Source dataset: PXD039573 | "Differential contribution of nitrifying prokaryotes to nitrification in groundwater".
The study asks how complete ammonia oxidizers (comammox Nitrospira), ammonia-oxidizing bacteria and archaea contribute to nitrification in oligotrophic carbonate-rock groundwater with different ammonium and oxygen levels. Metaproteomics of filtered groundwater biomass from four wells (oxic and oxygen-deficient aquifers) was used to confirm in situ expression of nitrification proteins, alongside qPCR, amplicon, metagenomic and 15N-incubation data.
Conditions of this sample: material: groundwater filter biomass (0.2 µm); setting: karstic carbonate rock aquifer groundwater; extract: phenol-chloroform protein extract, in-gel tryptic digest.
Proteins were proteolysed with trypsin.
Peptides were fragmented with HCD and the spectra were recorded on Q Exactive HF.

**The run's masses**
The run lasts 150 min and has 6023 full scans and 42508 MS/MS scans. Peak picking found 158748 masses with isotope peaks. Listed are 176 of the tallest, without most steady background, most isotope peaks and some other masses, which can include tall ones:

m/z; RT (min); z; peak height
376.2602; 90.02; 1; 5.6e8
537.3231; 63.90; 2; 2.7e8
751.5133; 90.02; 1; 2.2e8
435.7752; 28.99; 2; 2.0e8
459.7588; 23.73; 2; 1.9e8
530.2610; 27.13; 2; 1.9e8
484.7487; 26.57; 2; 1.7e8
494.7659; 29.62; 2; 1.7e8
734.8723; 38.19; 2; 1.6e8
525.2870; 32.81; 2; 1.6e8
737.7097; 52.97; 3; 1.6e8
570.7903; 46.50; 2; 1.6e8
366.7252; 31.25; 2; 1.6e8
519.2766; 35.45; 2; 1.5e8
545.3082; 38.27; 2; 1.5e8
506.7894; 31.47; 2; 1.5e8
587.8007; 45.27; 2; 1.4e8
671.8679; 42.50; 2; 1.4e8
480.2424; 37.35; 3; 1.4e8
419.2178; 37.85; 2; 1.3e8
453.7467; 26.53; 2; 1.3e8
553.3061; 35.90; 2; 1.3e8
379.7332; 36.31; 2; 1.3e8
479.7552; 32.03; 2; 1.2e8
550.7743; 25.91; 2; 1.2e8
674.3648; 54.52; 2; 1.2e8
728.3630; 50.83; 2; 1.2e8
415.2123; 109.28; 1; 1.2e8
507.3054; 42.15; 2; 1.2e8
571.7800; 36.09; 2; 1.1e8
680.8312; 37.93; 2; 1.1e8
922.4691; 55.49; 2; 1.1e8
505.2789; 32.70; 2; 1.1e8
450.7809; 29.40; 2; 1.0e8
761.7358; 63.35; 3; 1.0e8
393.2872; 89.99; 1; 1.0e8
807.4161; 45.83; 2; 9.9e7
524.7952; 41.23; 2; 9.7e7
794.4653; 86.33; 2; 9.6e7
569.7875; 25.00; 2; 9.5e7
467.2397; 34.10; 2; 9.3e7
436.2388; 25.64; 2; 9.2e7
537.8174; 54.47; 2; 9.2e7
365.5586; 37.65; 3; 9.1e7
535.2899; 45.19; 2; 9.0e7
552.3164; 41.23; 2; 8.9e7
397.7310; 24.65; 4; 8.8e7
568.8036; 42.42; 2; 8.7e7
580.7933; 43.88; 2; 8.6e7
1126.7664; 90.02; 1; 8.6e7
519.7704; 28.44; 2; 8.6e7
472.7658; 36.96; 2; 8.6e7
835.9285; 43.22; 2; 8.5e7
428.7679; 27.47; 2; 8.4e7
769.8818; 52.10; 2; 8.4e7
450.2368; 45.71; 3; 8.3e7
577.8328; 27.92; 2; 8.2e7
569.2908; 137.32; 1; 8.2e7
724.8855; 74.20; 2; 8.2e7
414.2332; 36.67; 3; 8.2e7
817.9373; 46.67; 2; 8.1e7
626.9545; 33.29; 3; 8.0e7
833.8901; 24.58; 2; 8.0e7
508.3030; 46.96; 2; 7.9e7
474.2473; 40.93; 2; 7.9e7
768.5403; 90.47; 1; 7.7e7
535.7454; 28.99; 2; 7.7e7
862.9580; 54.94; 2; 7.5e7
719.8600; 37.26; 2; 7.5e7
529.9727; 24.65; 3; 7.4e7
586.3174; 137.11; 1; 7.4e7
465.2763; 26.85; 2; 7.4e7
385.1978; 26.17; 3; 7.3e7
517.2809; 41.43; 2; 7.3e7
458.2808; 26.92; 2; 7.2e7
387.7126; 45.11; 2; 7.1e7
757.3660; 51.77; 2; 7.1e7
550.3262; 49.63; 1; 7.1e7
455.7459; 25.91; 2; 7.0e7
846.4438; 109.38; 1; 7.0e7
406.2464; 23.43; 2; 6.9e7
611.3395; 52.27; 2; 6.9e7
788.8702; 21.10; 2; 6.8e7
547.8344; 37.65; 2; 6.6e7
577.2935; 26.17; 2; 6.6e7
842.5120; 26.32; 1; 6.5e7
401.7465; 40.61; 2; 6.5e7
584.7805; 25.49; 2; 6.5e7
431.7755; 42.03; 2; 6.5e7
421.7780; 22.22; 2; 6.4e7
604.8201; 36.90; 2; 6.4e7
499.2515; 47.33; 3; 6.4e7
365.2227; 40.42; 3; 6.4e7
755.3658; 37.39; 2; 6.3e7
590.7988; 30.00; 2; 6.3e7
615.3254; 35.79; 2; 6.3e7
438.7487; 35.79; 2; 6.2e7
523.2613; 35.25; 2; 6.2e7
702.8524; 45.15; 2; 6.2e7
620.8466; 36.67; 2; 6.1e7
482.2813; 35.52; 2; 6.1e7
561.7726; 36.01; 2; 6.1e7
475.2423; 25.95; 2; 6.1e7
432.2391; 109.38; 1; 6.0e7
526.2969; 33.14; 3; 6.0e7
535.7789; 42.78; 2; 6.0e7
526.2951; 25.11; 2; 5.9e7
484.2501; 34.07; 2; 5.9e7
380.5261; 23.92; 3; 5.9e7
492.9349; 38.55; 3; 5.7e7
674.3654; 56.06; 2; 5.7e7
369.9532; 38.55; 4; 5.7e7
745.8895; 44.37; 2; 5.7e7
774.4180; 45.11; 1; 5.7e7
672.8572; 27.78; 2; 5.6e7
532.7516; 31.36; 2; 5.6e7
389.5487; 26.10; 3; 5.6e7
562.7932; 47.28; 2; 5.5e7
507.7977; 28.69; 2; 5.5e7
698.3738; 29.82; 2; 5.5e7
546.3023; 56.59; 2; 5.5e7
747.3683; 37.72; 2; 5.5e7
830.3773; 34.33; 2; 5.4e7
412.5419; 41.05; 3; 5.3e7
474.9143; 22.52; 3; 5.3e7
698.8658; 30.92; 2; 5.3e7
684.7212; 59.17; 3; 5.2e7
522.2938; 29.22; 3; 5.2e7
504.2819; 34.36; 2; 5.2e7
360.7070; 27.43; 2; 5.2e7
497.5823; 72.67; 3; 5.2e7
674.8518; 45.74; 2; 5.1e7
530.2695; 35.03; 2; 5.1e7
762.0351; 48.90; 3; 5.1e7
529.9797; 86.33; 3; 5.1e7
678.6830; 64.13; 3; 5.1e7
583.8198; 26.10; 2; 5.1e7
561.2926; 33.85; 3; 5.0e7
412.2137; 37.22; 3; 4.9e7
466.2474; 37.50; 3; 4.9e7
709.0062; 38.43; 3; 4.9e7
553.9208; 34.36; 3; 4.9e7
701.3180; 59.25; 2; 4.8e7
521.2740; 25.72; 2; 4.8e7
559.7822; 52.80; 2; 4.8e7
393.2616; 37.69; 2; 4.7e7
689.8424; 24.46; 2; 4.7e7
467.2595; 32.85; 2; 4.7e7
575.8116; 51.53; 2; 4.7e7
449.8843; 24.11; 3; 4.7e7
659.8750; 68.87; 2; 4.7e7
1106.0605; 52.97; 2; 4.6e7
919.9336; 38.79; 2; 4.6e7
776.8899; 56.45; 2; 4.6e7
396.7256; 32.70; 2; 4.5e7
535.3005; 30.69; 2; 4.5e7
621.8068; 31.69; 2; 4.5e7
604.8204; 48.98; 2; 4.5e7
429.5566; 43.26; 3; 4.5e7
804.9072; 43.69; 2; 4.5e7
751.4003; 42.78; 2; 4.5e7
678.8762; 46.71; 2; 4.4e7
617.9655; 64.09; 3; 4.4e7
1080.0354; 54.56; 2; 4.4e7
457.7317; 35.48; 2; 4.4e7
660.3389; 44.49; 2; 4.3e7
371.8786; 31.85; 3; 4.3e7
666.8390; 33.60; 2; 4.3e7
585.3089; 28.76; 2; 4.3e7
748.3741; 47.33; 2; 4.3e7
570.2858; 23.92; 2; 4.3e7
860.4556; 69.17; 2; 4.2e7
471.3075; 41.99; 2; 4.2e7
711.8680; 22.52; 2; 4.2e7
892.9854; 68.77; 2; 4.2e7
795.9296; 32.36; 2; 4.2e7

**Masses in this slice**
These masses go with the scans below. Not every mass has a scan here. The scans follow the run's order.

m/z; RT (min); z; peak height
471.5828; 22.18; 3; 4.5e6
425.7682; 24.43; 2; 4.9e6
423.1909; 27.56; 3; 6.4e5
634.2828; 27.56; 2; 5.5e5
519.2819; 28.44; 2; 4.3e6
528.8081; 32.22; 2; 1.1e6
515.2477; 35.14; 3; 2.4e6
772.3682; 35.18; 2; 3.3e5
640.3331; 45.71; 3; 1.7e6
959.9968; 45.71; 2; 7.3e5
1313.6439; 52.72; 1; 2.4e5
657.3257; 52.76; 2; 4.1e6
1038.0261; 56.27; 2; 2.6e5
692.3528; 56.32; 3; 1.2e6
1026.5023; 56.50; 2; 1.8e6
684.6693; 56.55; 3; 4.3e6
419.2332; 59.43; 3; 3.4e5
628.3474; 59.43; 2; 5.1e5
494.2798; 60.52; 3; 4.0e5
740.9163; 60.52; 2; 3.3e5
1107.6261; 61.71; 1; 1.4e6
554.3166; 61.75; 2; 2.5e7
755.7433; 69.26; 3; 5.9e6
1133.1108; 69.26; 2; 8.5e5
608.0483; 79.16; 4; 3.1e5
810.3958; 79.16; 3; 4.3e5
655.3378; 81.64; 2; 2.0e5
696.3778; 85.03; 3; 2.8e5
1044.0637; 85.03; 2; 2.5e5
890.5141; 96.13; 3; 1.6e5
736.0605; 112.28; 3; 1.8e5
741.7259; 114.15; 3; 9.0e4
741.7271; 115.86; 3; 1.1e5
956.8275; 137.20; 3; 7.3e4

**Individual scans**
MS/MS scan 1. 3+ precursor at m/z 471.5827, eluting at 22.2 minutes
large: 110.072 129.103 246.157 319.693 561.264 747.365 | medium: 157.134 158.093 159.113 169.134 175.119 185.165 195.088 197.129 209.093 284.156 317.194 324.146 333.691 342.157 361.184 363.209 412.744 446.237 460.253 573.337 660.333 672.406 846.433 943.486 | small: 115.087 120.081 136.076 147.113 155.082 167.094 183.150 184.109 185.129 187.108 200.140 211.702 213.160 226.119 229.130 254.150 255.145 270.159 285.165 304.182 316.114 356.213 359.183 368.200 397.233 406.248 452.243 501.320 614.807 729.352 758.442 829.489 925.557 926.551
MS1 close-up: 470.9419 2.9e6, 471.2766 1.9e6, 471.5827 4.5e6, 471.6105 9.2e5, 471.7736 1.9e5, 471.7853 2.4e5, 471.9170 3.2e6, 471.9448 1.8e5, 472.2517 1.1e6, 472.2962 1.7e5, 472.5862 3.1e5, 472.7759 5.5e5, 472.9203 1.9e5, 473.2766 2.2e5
Identified fragments:
y1 175.119
y2 246.157
y3 317.194
y4 446.237
y5 561.264
y6 660.333
y7 747.365
y8 846.433
y9 943.486
b2 195.088
b3 342.157
b5++ 284.156
b6++ 333.691
y1-NH3 158.093
y2-NH3 229.130
y7-H2O 729.352
b3-H2O 324.146
b4-H2O 452.243
b7-H2O++ 368.200
a2 167.094
int VS-CO 159.113
int PV-CO 169.134
int VS 187.108
int PV 197.129
int DEA 316.114
H immonium 110.072
F immonium 120.081
Candidate: HGFKPVSVDEAAR
Match confidence: 75%
Runners-up: other, 25%

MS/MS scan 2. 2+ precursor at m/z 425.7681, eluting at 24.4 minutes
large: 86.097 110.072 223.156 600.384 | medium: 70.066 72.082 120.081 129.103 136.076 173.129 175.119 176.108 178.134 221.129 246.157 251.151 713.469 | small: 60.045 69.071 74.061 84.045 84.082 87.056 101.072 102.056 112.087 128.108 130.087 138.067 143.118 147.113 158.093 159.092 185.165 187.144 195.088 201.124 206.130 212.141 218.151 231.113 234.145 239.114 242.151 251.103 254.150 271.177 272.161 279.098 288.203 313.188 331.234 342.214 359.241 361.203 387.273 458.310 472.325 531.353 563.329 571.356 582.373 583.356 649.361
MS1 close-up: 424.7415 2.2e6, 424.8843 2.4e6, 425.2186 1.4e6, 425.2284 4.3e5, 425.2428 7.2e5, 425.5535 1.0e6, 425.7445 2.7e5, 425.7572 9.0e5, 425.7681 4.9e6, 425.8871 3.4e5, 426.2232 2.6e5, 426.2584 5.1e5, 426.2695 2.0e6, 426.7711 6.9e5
Identified fragments: none
Candidate: unidentified

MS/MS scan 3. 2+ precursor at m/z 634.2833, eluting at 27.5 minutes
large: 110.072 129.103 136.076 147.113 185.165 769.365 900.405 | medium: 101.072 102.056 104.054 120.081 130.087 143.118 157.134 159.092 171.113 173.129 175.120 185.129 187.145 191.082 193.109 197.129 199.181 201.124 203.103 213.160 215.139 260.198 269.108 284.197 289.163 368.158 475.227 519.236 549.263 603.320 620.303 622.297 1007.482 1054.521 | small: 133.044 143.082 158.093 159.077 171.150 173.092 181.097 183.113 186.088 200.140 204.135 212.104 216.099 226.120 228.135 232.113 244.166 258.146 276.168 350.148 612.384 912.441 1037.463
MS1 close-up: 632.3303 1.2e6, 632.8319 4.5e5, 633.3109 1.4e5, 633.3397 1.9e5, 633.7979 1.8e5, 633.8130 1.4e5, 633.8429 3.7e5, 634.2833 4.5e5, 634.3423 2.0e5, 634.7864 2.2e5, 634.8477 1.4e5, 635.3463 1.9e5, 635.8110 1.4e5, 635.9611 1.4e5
Identified fragments:
y1 175.120
y2 289.163
y4 475.227
y5 622.297
y6 769.365
y7 900.405
y8 1037.463
y8++ 519.236
b3 368.158
y1-NH3 158.093
b3-H2O 350.148
a2 203.103
E immonium 102.056
M immonium 104.054
H immonium 110.072
F immonium 120.081
Candidate: TEHMFFGENR
Match confidence: 99%
Runners-up: none

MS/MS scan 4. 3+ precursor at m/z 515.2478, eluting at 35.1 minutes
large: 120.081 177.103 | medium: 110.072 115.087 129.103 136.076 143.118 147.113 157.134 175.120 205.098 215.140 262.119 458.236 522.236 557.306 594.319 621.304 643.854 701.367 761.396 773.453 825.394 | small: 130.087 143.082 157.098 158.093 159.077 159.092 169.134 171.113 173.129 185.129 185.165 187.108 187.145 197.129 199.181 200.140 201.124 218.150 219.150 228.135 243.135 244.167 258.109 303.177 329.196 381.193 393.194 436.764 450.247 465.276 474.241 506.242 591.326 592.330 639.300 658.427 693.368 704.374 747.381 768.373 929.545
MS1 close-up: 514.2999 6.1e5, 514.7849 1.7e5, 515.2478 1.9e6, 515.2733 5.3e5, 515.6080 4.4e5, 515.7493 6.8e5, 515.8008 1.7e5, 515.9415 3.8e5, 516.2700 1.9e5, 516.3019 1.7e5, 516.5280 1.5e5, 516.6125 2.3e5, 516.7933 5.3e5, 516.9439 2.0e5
Identified fragments:
y1 175.120
y3 303.177
y4 450.247
y6 693.368
b2 185.129
y1-NH3 158.093
a2 157.134
F immonium 120.081
Candidate: AIEM[+15.9949]FNEKDFAGR
Match confidence: 90%
Runners-up: none

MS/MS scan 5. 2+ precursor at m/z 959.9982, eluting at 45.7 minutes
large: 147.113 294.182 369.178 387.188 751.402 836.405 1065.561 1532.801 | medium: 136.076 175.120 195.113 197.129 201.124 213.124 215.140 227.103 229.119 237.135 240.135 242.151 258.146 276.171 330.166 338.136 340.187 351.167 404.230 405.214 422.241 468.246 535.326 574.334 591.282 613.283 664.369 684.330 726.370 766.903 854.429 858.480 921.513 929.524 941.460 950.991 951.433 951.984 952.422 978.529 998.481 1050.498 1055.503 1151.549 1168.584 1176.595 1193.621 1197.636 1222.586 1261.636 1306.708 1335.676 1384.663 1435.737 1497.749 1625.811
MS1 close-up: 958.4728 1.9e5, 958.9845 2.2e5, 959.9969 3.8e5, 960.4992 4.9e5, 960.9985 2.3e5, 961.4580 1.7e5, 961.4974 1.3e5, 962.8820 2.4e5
Identified fragments:
y1 147.113
y2 294.182
y3 422.241
y4 535.326
y5 664.369
y6 751.402
y8 921.513
y9 978.529
y10 1065.561
y11 1193.621
y12 1306.708
y13 1435.737
y14 1532.801
y14++ 766.903
b2 258.146
b3 387.188
b5 613.283
b6 726.370
b7 854.429
b8 941.460
b9 998.481
b10 1055.503
b11 1168.584
b13 1384.663
b14 1497.749
b15 1625.811
y2-H2O 276.171
y3-H2O 404.230
y3-NH3 405.214
y11-NH3 1176.595
b2-H2O 240.135
b3-H2O 369.178
prec-H2O++ 950.991
int IS 201.124
int EP 227.103
int LQ 242.151
int ISE 330.166
int PEL 340.187
int PELQ 468.246
Candidate: KEEPELQSGGISELQFK
Match confidence: 99%
Runners-up: none

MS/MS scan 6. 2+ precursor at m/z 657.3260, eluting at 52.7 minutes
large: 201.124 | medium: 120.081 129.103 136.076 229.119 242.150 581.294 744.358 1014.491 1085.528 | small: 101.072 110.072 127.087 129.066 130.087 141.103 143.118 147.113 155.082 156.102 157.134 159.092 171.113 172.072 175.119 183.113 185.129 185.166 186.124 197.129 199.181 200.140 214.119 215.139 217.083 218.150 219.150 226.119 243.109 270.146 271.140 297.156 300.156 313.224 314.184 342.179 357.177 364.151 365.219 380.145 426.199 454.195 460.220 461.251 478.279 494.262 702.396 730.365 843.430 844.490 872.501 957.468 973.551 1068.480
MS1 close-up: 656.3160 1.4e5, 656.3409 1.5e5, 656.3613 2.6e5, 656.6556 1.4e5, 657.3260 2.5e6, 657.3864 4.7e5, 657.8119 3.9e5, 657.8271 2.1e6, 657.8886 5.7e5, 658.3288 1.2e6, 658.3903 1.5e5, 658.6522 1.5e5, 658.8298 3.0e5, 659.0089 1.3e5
Identified fragments:
y1 147.113
y2 218.150
y3 365.219
y4 494.262
y5 581.294
y6 744.358
y7 843.430
y8 957.468
y9 1014.491
y10 1085.528
b2 229.119
b3 300.156
b4 357.177
y1-H2O 129.103
y1-NH3 130.087
y2-H2O 200.140
b5-NH3 454.195
a2 201.124
int AG-CO 101.072
int AG 129.066
int IA-CO 157.134
int GN 172.072
int IA 185.129
int NV-CO 186.124
int NV 214.119
int SE 217.083
int IAG 242.150
int AGN 243.109
int GNV 271.140
int AGNV 342.179
int SEF 364.151
int YSE 380.145
F immonium 120.081
Y immonium 136.076
Candidate: DIAGNVYSEFAK
Match confidence: 99%
Runners-up: none

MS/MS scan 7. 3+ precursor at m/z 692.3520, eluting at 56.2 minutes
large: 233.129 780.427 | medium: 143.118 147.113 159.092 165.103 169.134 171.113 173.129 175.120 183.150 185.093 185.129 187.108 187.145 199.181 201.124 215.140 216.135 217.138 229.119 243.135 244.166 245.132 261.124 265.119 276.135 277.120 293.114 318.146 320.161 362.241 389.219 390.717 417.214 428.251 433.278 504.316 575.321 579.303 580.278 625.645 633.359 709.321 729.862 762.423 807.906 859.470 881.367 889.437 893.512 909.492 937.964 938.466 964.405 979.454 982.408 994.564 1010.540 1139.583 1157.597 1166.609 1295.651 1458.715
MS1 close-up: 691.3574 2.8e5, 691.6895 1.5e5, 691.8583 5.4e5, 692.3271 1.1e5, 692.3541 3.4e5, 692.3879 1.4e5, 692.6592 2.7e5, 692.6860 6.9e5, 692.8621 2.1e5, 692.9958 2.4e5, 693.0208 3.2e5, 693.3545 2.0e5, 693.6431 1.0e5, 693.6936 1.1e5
Identified fragments:
y1 147.113
y4 433.278
y5 504.316
y6 633.359
y7 780.427
y7++ 390.717
y8 893.512
y9 994.564
y11 1166.609
y12 1295.651
y13 1458.715
y13++ 729.862
y15++ 807.906
y16++ 889.437
y17++ 937.964
y17+++ 625.645
b2 201.124
y7-H2O 762.423
a2 173.129
int PYG 318.146
int YGV 320.161
int PYGV 417.214
int PYGVY 580.278
int PYGVYE 709.321
y17++ 13C 938.466
Candidate: LSPYGVYEGDTIFEASAKK
Match confidence: 99%
Runners-up: none

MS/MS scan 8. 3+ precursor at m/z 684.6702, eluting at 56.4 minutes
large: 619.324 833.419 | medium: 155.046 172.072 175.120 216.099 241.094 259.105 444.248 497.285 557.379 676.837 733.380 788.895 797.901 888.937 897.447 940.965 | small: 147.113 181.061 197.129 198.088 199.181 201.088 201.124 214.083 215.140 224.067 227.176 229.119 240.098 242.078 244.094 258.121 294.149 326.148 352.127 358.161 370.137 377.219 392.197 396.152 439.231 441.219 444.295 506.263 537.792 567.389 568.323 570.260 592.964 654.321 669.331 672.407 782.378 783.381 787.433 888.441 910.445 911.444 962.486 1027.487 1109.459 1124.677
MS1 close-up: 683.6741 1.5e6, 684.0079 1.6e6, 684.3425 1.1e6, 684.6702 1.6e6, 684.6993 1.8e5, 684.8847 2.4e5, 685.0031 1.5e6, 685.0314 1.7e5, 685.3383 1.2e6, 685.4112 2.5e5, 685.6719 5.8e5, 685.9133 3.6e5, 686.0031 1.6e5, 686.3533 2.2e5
Identified fragments:
y1 147.113
y2 294.149
y3 441.219
y4 570.260
y5 669.331
y7 897.447
b3 326.148
b4 439.231
b6 654.321
b7 782.378
y3-CH4SO 377.219
y4-CH4SO 506.263
y8-CH4SO 962.486
b7 13C 783.381
Candidate: TSHLSQQELEDLVEFM[+15.9949]K isolated at M+2
Match confidence: 90%
Runners-up: none

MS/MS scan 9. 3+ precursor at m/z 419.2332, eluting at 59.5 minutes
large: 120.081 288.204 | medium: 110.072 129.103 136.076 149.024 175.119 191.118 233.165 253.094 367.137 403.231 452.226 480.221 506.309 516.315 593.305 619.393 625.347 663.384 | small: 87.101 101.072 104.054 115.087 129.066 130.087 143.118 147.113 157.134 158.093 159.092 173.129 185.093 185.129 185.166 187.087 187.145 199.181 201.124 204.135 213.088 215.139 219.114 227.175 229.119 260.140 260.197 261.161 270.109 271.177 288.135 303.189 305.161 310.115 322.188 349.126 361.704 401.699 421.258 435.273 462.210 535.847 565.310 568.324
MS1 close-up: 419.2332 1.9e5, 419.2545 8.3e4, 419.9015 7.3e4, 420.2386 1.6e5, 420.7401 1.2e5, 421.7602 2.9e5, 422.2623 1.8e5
Identified fragments:
y1 175.119
y2 288.204
y3 403.231
y4 516.315
y5 663.384
b2 253.094
b3 310.115
b4 367.137
b5 480.221
b6 593.305
y1-NH3 158.093
y2-NH3 271.177
b4-H2O 349.126
b5-H2O 462.210
a5 452.226
a6 565.310
int LL-CO 199.181
int ID-CO 201.124
int LL 227.175
int ID 229.119
int LF-CO 233.165
int LF 261.161
H immonium 110.072
F immonium 120.081
Candidate: DHGGLLFIDLR
Match confidence: 99%
Runners-up: none

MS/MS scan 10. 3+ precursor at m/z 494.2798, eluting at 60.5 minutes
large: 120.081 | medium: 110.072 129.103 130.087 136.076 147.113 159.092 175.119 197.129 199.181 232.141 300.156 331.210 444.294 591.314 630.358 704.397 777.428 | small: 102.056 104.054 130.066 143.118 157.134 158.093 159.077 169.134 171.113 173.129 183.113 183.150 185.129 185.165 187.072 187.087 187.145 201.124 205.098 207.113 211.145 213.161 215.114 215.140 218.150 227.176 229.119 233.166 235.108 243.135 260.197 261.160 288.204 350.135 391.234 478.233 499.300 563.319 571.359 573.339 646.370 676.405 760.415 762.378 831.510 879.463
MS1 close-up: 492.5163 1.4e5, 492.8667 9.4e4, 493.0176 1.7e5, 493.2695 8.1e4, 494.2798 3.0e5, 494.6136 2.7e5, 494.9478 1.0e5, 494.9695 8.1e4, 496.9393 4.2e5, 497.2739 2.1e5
Identified fragments:
y1 175.119
y2 232.141
y3 331.210
y4 444.294
y5 573.339
y6 630.358
y7 777.428
b4 478.233
b5 591.314
b6 704.397
y1-NH3 158.093
y2-NH3 215.114
a5 563.319
a6 676.405
int AL-CO 157.134
int DA-CO 159.077
int AL 185.129
int IV-CO 185.165
int DA 187.072
int LL-CO 199.181
int FG 205.098
int IV 213.161
int EI-CO 215.140
int LL 227.176
int LF-CO 233.166
int EI 243.135
int LF 261.160
int DAL 300.156
int YDA 350.135
E immonium 102.056
F immonium 120.081
Y immonium 136.076
Candidate: KYDALLFGEIVGR
Match confidence: 99%
Runners-up: none

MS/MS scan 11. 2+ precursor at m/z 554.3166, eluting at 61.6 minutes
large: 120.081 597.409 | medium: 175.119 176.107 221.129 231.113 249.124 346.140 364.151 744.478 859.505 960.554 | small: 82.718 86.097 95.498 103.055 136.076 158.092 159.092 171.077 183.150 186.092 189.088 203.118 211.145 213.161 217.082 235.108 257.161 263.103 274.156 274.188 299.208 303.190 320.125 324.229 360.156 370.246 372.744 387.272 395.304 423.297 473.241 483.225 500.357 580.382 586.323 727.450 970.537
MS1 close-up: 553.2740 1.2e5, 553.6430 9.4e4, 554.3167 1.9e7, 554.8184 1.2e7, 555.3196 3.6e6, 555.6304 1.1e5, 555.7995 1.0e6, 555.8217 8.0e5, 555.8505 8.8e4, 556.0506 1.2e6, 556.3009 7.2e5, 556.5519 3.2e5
Identified fragments:
y1 175.119
y2 274.188
y3 387.272
y4 500.357
y5 597.409
y5++ 299.208
y6 744.478
y6++ 372.744
y7 859.505
y8 960.554
b2 249.124
b3 364.151
y1-NH3 158.092
y2-NH3 257.161
y3-NH3 370.246
y5-NH3 580.382
y6-NH3 727.450
b2-H2O 231.113
b3-H2O 346.140
a2 221.129
int PL-CO 183.150
int TD-CO 189.088
int PL 211.145
int LV 213.161
int TD 217.082
int DF-CO 235.108
int DF 263.103
int PLL 324.229
int DFP 360.156
int PLLV 423.297
int DFPL 473.241
L/I immonium 86.097
F immonium 120.081
Candidate: FTDFPLLVR
Match confidence: 99%
Runners-up: none

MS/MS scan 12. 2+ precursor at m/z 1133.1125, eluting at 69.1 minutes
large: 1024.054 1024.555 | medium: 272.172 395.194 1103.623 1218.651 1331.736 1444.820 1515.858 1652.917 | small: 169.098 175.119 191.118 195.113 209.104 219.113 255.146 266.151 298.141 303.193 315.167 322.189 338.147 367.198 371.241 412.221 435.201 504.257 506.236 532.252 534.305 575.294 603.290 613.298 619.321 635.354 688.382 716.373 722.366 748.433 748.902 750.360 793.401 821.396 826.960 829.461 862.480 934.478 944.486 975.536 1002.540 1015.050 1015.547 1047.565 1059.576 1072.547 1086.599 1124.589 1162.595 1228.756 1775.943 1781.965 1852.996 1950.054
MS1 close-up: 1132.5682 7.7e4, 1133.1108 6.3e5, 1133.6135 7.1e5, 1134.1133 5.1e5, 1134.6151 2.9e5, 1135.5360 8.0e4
Identified fragments:
y1 175.119
y2 272.172
y3 371.241
y4 534.305
y5 635.354
y6 748.433
y7 862.480
y9 1103.623
y10 1218.651
y2-NH3 255.146
y9-NH3 1086.599
Candidate: FPPPAEHAVVDQLNLTYVPR isolated at M+2
Match confidence: 90%
Runners-up: none

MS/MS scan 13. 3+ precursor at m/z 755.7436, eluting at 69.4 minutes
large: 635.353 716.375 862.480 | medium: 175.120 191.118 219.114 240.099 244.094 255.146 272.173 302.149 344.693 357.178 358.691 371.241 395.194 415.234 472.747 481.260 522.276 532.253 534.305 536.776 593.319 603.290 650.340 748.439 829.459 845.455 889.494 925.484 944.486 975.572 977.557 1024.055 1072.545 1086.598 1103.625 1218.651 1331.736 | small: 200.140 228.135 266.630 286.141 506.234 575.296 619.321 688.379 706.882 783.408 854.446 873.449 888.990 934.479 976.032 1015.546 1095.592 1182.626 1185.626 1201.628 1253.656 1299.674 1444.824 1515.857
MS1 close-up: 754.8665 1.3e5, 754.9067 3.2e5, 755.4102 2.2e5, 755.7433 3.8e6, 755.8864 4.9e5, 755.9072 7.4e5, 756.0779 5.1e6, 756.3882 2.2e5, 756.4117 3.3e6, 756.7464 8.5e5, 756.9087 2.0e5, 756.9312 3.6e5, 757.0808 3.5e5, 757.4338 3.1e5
Identified fragments:
y1 175.120
y2 272.173
y3 371.241
y4 534.305
y5 635.353
y6 748.439
y7 862.480
y8 975.572
y9 1103.625
y10 1218.651
y2-NH3 255.146
y7-NH3 845.455
y9-NH3 1086.598
y10-NH3 1201.628
int DQL 357.178
int PPAE 395.194
int PAEHA 506.234
int PPAEH 532.253
int PPAEHA 603.290
Candidate: FPPPAEHAVVDQLNLTYVPR isolated at M+2
Match confidence: 99%
Runners-up: none

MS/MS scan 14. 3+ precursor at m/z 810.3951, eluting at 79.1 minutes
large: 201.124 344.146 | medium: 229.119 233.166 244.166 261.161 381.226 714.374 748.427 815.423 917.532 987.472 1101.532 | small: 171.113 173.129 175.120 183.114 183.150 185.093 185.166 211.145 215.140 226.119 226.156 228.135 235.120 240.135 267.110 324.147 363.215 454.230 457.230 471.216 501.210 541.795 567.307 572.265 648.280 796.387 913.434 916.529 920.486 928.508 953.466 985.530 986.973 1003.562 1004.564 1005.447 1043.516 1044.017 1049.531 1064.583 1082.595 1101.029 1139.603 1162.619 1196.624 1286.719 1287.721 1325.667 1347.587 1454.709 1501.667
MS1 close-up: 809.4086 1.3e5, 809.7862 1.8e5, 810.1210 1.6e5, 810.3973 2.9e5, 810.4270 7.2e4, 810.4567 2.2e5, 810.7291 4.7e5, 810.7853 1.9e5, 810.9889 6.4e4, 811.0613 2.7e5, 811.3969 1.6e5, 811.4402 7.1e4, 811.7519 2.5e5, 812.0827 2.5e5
Identified fragments:
y2 244.166
y3 381.226
y4 567.307
y5 714.374
y6 815.423
y7 928.508
y8 985.530
y9++ 541.795
y10 1139.603
y11 1196.624
y12 1325.667
y13 1454.709
y14++ 796.387
y16++ 913.434
y17++ 986.973
y18++ 1043.516
y19++ 1101.029
b2 229.119
b3 344.146
b4 457.230
b12 1347.587
b14 1501.667
y2-H2O 226.156
y3-H2O 363.215
a2 201.124
int GL 171.113
int LT 215.140
int LF-CO 233.166
int HP 235.120
int LF 261.161
int HE 267.110
int WH 324.147
int FWH 471.216
int SFHE 501.210
int TFWH 572.265
y17++ 13C 987.472
y18++ 13C 1044.017
y19++ 13C 1101.532
Candidate: DLDLFSFHEEGGPGLTFWHPK
Match confidence: 99%
Runners-up: none

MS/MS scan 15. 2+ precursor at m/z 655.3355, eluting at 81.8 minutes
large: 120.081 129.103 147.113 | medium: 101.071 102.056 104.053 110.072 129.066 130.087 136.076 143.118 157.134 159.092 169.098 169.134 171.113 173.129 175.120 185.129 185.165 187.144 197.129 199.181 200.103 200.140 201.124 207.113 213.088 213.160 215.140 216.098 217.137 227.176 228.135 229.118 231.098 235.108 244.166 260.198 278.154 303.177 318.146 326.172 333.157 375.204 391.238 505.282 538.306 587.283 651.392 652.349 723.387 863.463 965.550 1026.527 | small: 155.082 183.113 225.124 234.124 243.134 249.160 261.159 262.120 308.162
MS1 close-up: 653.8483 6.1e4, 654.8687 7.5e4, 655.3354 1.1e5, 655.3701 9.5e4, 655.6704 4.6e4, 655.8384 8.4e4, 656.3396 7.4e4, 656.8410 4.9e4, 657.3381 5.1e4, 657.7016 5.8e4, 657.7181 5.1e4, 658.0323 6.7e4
Identified fragments:
y1 147.113
y2 278.154
y3 391.238
y4 505.282
y5 652.349
y6 723.387
b2 225.124
b3 326.172
b5 587.283
y1-H2O 129.103
y1-NH3 130.087
b2-H2O 207.113
b3-H2O 308.162
a2 197.129
int NFA 333.157
int FNL 375.204
Q immonium 101.071
M immonium 104.053
F immonium 120.081
Candidate: [-17.0265]-QITNFAFNLMK
Match confidence: 99%
Runners-up: none

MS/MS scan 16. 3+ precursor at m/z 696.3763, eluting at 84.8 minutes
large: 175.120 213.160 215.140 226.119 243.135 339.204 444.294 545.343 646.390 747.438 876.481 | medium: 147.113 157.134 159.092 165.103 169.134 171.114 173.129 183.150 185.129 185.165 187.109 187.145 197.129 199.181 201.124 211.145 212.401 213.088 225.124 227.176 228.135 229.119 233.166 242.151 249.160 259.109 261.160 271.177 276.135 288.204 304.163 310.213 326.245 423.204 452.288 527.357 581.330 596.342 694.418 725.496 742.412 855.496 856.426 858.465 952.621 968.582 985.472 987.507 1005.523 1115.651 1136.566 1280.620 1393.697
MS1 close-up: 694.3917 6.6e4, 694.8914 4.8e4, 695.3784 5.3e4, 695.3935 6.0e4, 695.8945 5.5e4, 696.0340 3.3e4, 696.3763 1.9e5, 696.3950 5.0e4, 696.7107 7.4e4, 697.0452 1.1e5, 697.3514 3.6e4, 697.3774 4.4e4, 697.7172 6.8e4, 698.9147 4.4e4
Identified fragments:
y1 175.120
y2 288.204
y4 444.294
y5 545.343
y6 646.390
y7 747.438
y8 876.481
y9 1005.523
y10 1136.566
y12 1280.620
y13 1393.697
b2 243.135
b5 581.330
b6 694.418
y2-NH3 271.177
y8-H2O 858.465
y9-H2O 987.507
b2-H2O 225.124
a2 215.140
int IPQ 339.204
int LIPQ 452.288
int PQILGS 596.342
Candidate: ELIPQILGSMEETTTGVIR
Match confidence: 99%
Runners-up: none

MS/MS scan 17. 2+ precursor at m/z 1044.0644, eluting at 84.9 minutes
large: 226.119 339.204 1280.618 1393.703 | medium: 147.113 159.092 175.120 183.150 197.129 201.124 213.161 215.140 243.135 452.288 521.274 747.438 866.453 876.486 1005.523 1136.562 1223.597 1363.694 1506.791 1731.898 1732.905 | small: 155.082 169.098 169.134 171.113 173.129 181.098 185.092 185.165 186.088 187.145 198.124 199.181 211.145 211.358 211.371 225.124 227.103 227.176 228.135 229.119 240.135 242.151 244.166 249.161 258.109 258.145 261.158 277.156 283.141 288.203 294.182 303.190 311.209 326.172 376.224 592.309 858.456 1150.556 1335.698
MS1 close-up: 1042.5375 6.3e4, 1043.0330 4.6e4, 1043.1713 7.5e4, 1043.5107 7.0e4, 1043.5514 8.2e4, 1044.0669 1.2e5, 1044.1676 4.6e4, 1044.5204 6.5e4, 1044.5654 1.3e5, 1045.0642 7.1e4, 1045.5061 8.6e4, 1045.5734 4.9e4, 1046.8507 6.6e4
Same neutral mass as scan 16, at another charge and at about the same time. Shared peaks include scan 16's y1, y2, y7, y8, y9, y10, y12 and y13.
Identified fragments:
y1 175.120
y2 288.203
y7 747.438
y8 876.486
y9 1005.523
y10 1136.562
y11 1223.597
y12 1280.618
y13 1393.703
y14 1506.791
y16 1731.898
y16++ 866.453
b2 243.135
b2-H2O 225.124
a2 215.140
int LG 171.113
int IP-CO 183.150
int VI-CO 185.165
int PQ-CO 198.124
int LI-CO 199.181
int IP 211.145
int VI 213.161
int PQ 226.119
int LI 227.176
int LGS-H2O 240.135
int QI 242.151
int LGS 258.145
int IPQ 339.204
int LIPQ 452.288
y16 13C 1732.905
Candidate: ELIPQILGSMEETTTGVIR
Match confidence: 99%
Runners-up: none

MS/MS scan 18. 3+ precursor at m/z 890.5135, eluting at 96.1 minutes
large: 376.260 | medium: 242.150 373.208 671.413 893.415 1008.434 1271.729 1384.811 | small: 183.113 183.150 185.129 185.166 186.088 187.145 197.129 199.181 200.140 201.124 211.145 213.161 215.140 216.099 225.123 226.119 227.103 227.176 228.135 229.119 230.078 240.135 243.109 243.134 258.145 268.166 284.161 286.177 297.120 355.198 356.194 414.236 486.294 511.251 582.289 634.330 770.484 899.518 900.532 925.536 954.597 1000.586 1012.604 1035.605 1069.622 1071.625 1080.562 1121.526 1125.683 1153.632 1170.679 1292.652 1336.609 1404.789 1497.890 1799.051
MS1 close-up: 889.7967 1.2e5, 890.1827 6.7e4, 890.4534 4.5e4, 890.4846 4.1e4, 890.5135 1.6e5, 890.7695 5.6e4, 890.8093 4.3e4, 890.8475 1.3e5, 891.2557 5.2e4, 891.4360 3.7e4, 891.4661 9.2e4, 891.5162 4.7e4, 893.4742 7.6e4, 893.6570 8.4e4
Identified fragments:
y3 373.208
y4 486.294
y6 671.413
y7 770.484
y9 954.597
y10 1069.622
y11 1170.679
y12 1271.729
y13 1384.811
y14 1497.890
y17 1799.051
y20++ 1035.605
b3 286.177
b4 414.236
y2-H2O 258.145
y3-H2O 355.198
b3-H2O 268.166
b5-NH3 511.251
b6-NH3 582.289
b12-H2O 1153.632
int LQN 356.194
Candidate: TALQNAASISTLLLTTDAIVGKIPEK isolated at M+1
Match confidence: 98%
Runners-up: none

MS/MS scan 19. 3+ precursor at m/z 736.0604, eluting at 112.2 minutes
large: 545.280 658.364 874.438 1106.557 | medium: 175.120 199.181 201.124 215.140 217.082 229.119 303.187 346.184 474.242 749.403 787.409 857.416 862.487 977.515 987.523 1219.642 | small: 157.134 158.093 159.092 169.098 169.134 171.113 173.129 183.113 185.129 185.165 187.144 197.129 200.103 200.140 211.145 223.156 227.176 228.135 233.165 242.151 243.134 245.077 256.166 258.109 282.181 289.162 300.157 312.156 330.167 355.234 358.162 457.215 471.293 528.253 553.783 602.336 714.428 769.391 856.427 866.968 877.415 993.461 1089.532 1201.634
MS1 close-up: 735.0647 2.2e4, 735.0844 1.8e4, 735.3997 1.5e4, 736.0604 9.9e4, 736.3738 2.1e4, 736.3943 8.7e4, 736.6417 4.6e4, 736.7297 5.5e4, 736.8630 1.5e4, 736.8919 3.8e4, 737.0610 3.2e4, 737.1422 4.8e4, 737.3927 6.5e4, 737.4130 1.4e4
Identified fragments:
y1 175.120
y2 289.162
y3 346.184
y4 474.242
y5 545.280
y6 658.364
y7 787.409
y8 874.438
y9 987.523
b4 471.293
b5 602.336
b6 749.403
b7 862.487
b8 977.515
b9 1106.557
b9++ 553.783
b10 1219.642
b15++ 866.968
y1-NH3 158.093
y4-NH3 457.215
y5-NH3 528.253
y7-H2O 769.391
y8-H2O 856.427
y8-NH3 857.416
b9-NH3 1089.532
b10-H2O 1201.634
int LA-CO 157.134
int IS-CO 173.129
int IS-H2O 183.113
int LA 185.129
int TI-CO 187.144
int TI-H2O 197.129
int II-CO 199.181
int AQ 200.103
int IS 201.124
int TI 215.140
int SE 217.082
int II 227.176
int LD 229.119
int IQ 242.151
int EI 243.134
int DE 245.077
int ISE-H2O 312.156
int ISE 330.167
int LDE 358.162
Candidate: KTIQMFLDEIISELAQGNR
Match confidence: 99%
Runners-up: none

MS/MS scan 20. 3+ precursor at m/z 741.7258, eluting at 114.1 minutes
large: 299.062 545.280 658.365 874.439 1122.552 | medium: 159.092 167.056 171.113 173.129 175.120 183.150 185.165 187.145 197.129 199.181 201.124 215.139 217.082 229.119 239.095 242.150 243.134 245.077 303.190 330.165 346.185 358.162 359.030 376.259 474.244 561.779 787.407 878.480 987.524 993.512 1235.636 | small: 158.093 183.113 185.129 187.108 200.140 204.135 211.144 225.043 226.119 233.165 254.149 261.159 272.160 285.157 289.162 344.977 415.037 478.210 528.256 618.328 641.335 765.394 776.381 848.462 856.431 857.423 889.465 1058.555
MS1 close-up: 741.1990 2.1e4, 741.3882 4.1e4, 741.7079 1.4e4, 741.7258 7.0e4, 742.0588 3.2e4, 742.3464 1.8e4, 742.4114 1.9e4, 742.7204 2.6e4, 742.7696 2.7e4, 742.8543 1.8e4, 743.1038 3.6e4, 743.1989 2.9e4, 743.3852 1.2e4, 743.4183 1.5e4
Identified fragments:
y1 175.120
y2 289.162
y3 346.185
y4 474.244
y5 545.280
y6 658.365
y7 787.407
y8 874.439
y9 987.524
b5 618.328
b6 765.394
b7 878.480
b8 993.512
b9 1122.552
b9++ 561.779
b10 1235.636
y1-NH3 158.093
y5-NH3 528.256
y6-NH3 641.335
y8-H2O 856.431
b9-CH4SO 1058.555
int IS-CO 173.129
int IS-H2O 183.113
int LA 185.129
int TI-CO 187.145
int TI-H2O 197.129
int IS 201.124
int TI 215.139
int SE 217.082
int LD 229.119
int FL-CO 233.165
int IQ 242.150
int EI 243.134
int DE 245.077
int FL 261.159
int ISE 330.165
int LDE 358.162
Candidate: KTIQM[+15.9949]FLDEIISELAQGNR isolated at M+1
Match confidence: 99%
Runners-up: none

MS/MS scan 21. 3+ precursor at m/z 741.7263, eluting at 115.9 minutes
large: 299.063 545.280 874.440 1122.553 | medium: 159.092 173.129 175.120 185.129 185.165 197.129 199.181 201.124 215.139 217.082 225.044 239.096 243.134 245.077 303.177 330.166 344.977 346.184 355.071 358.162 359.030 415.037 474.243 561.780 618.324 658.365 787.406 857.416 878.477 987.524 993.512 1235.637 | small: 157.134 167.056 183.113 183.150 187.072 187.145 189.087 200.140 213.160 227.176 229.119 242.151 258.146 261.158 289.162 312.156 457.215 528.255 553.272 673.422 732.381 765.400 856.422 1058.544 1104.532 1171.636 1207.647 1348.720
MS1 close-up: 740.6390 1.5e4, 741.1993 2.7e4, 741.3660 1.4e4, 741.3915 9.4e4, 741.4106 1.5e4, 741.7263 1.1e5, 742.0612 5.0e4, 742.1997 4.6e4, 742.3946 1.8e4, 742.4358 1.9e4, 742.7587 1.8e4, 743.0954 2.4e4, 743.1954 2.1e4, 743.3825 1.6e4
Identified fragments:
y1 175.120
y2 289.162
y3 346.184
y4 474.243
y5 545.280
y6 658.365
y7 787.406
y8 874.440
y9 987.524
b5 618.324
b6 765.400
b7 878.477
b8 993.512
b9 1122.553
b9++ 561.780
b10 1235.637
b11 1348.720
y4-NH3 457.215
y5-NH3 528.255
y8-H2O 856.422
y8-NH3 857.416
b9-NH3++ 553.272
b10-CH4SO 1171.636
a10 1207.647
int LA-CO 157.134
int IS-CO 173.129
int IS-H2O 183.113
int LA 185.129
int TI-CO 187.145
int SE-CO 189.087
int TI-H2O 197.129
int II-CO 199.181
int IS 201.124
int TI 215.139
int SE 217.082
int II 227.176
int LD 229.119
int IQ 242.151
int EI 243.134
int DE 245.077
int FL 261.158
int ISE-H2O 312.156
int ISE 330.166
int LDE 358.162
Candidate: KTIQM[+15.9949]FLDEIISELAQGNR isolated at M+1
Match confidence: 99%
Runners-up: none

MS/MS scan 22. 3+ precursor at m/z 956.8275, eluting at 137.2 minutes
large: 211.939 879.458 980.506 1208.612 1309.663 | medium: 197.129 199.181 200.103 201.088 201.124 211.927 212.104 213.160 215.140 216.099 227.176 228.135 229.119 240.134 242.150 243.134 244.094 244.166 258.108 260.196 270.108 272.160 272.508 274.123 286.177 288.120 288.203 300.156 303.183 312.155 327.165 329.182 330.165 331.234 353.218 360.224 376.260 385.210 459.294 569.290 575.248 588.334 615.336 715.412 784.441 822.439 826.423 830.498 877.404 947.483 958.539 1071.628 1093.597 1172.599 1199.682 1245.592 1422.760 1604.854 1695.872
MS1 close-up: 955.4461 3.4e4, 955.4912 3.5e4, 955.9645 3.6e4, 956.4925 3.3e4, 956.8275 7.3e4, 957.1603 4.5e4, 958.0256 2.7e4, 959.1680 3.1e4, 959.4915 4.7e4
Identified fragments:
y2 260.196
y3 331.234
y4 459.294
y5 588.334
y7 822.439
y8 879.458
y9 980.506
y10 1093.597
y11 1208.612
y12 1309.663
y13 1422.760
y16 1695.872
b6 575.248
b12 1172.599
b3-H2O 240.134
int ITG 272.160
int MAA 274.123
int ALT 286.177
int LEG 300.156
int SLE-H2O 312.155
int SLE 330.165
Candidate: GSLEGMSLGNLLMAALTDITGSFEQAIK isolated at M+1
Match confidence: 90%
Runners-up: none

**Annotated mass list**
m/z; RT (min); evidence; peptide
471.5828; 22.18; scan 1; HGFKPVSVDEAAR (uncertain)
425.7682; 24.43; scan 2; no label
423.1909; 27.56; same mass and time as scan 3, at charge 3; TEHMFFGENR
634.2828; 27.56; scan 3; TEHMFFGENR
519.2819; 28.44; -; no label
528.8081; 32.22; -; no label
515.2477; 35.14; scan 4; AIEM[+15.9949]FNEKDFAGR
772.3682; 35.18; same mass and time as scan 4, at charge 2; AIEM[+15.9949]FNEKDFAGR
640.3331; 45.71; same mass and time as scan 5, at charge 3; KEEPELQSGGISELQFK
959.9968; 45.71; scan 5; KEEPELQSGGISELQFK
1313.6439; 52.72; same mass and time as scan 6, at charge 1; DIAGNVYSEFAK
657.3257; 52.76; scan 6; DIAGNVYSEFAK
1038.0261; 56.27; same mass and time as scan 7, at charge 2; LSPYGVYEGDTIFEASAKK
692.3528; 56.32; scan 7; LSPYGVYEGDTIFEASAKK
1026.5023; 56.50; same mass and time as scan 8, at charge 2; TSHLSQQELEDLVEFM[+15.9949]K isolated at M+2
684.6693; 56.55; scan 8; TSHLSQQELEDLVEFM[+15.9949]K isolated at M+2
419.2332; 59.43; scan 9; DHGGLLFIDLR
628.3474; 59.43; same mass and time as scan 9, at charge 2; DHGGLLFIDLR
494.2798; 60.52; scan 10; KYDALLFGEIVGR
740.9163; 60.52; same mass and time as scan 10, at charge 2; KYDALLFGEIVGR
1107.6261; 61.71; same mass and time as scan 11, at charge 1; FTDFPLLVR
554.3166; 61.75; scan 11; FTDFPLLVR
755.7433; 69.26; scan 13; FPPPAEHAVVDQLNLTYVPR isolated at M+2
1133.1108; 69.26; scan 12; FPPPAEHAVVDQLNLTYVPR isolated at M+2
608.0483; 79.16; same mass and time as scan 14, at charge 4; DLDLFSFHEEGGPGLTFWHPK
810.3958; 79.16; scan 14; DLDLFSFHEEGGPGLTFWHPK
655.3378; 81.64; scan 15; [-17.0265]-QITNFAFNLMK
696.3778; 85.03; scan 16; ELIPQILGSMEETTTGVIR
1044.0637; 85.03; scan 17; ELIPQILGSMEETTTGVIR
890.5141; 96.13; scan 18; TALQNAASISTLLLTTDAIVGKIPEK isolated at M+1
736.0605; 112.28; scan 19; KTIQMFLDEIISELAQGNR
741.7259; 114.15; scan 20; KTIQM[+15.9949]FLDEIISELAQGNR isolated at M+1
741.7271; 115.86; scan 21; KTIQM[+15.9949]FLDEIISELAQGNR isolated at M+1
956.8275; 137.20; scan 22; GSLEGMSLGNLLMAALTDITGSFEQAIK isolated at M+1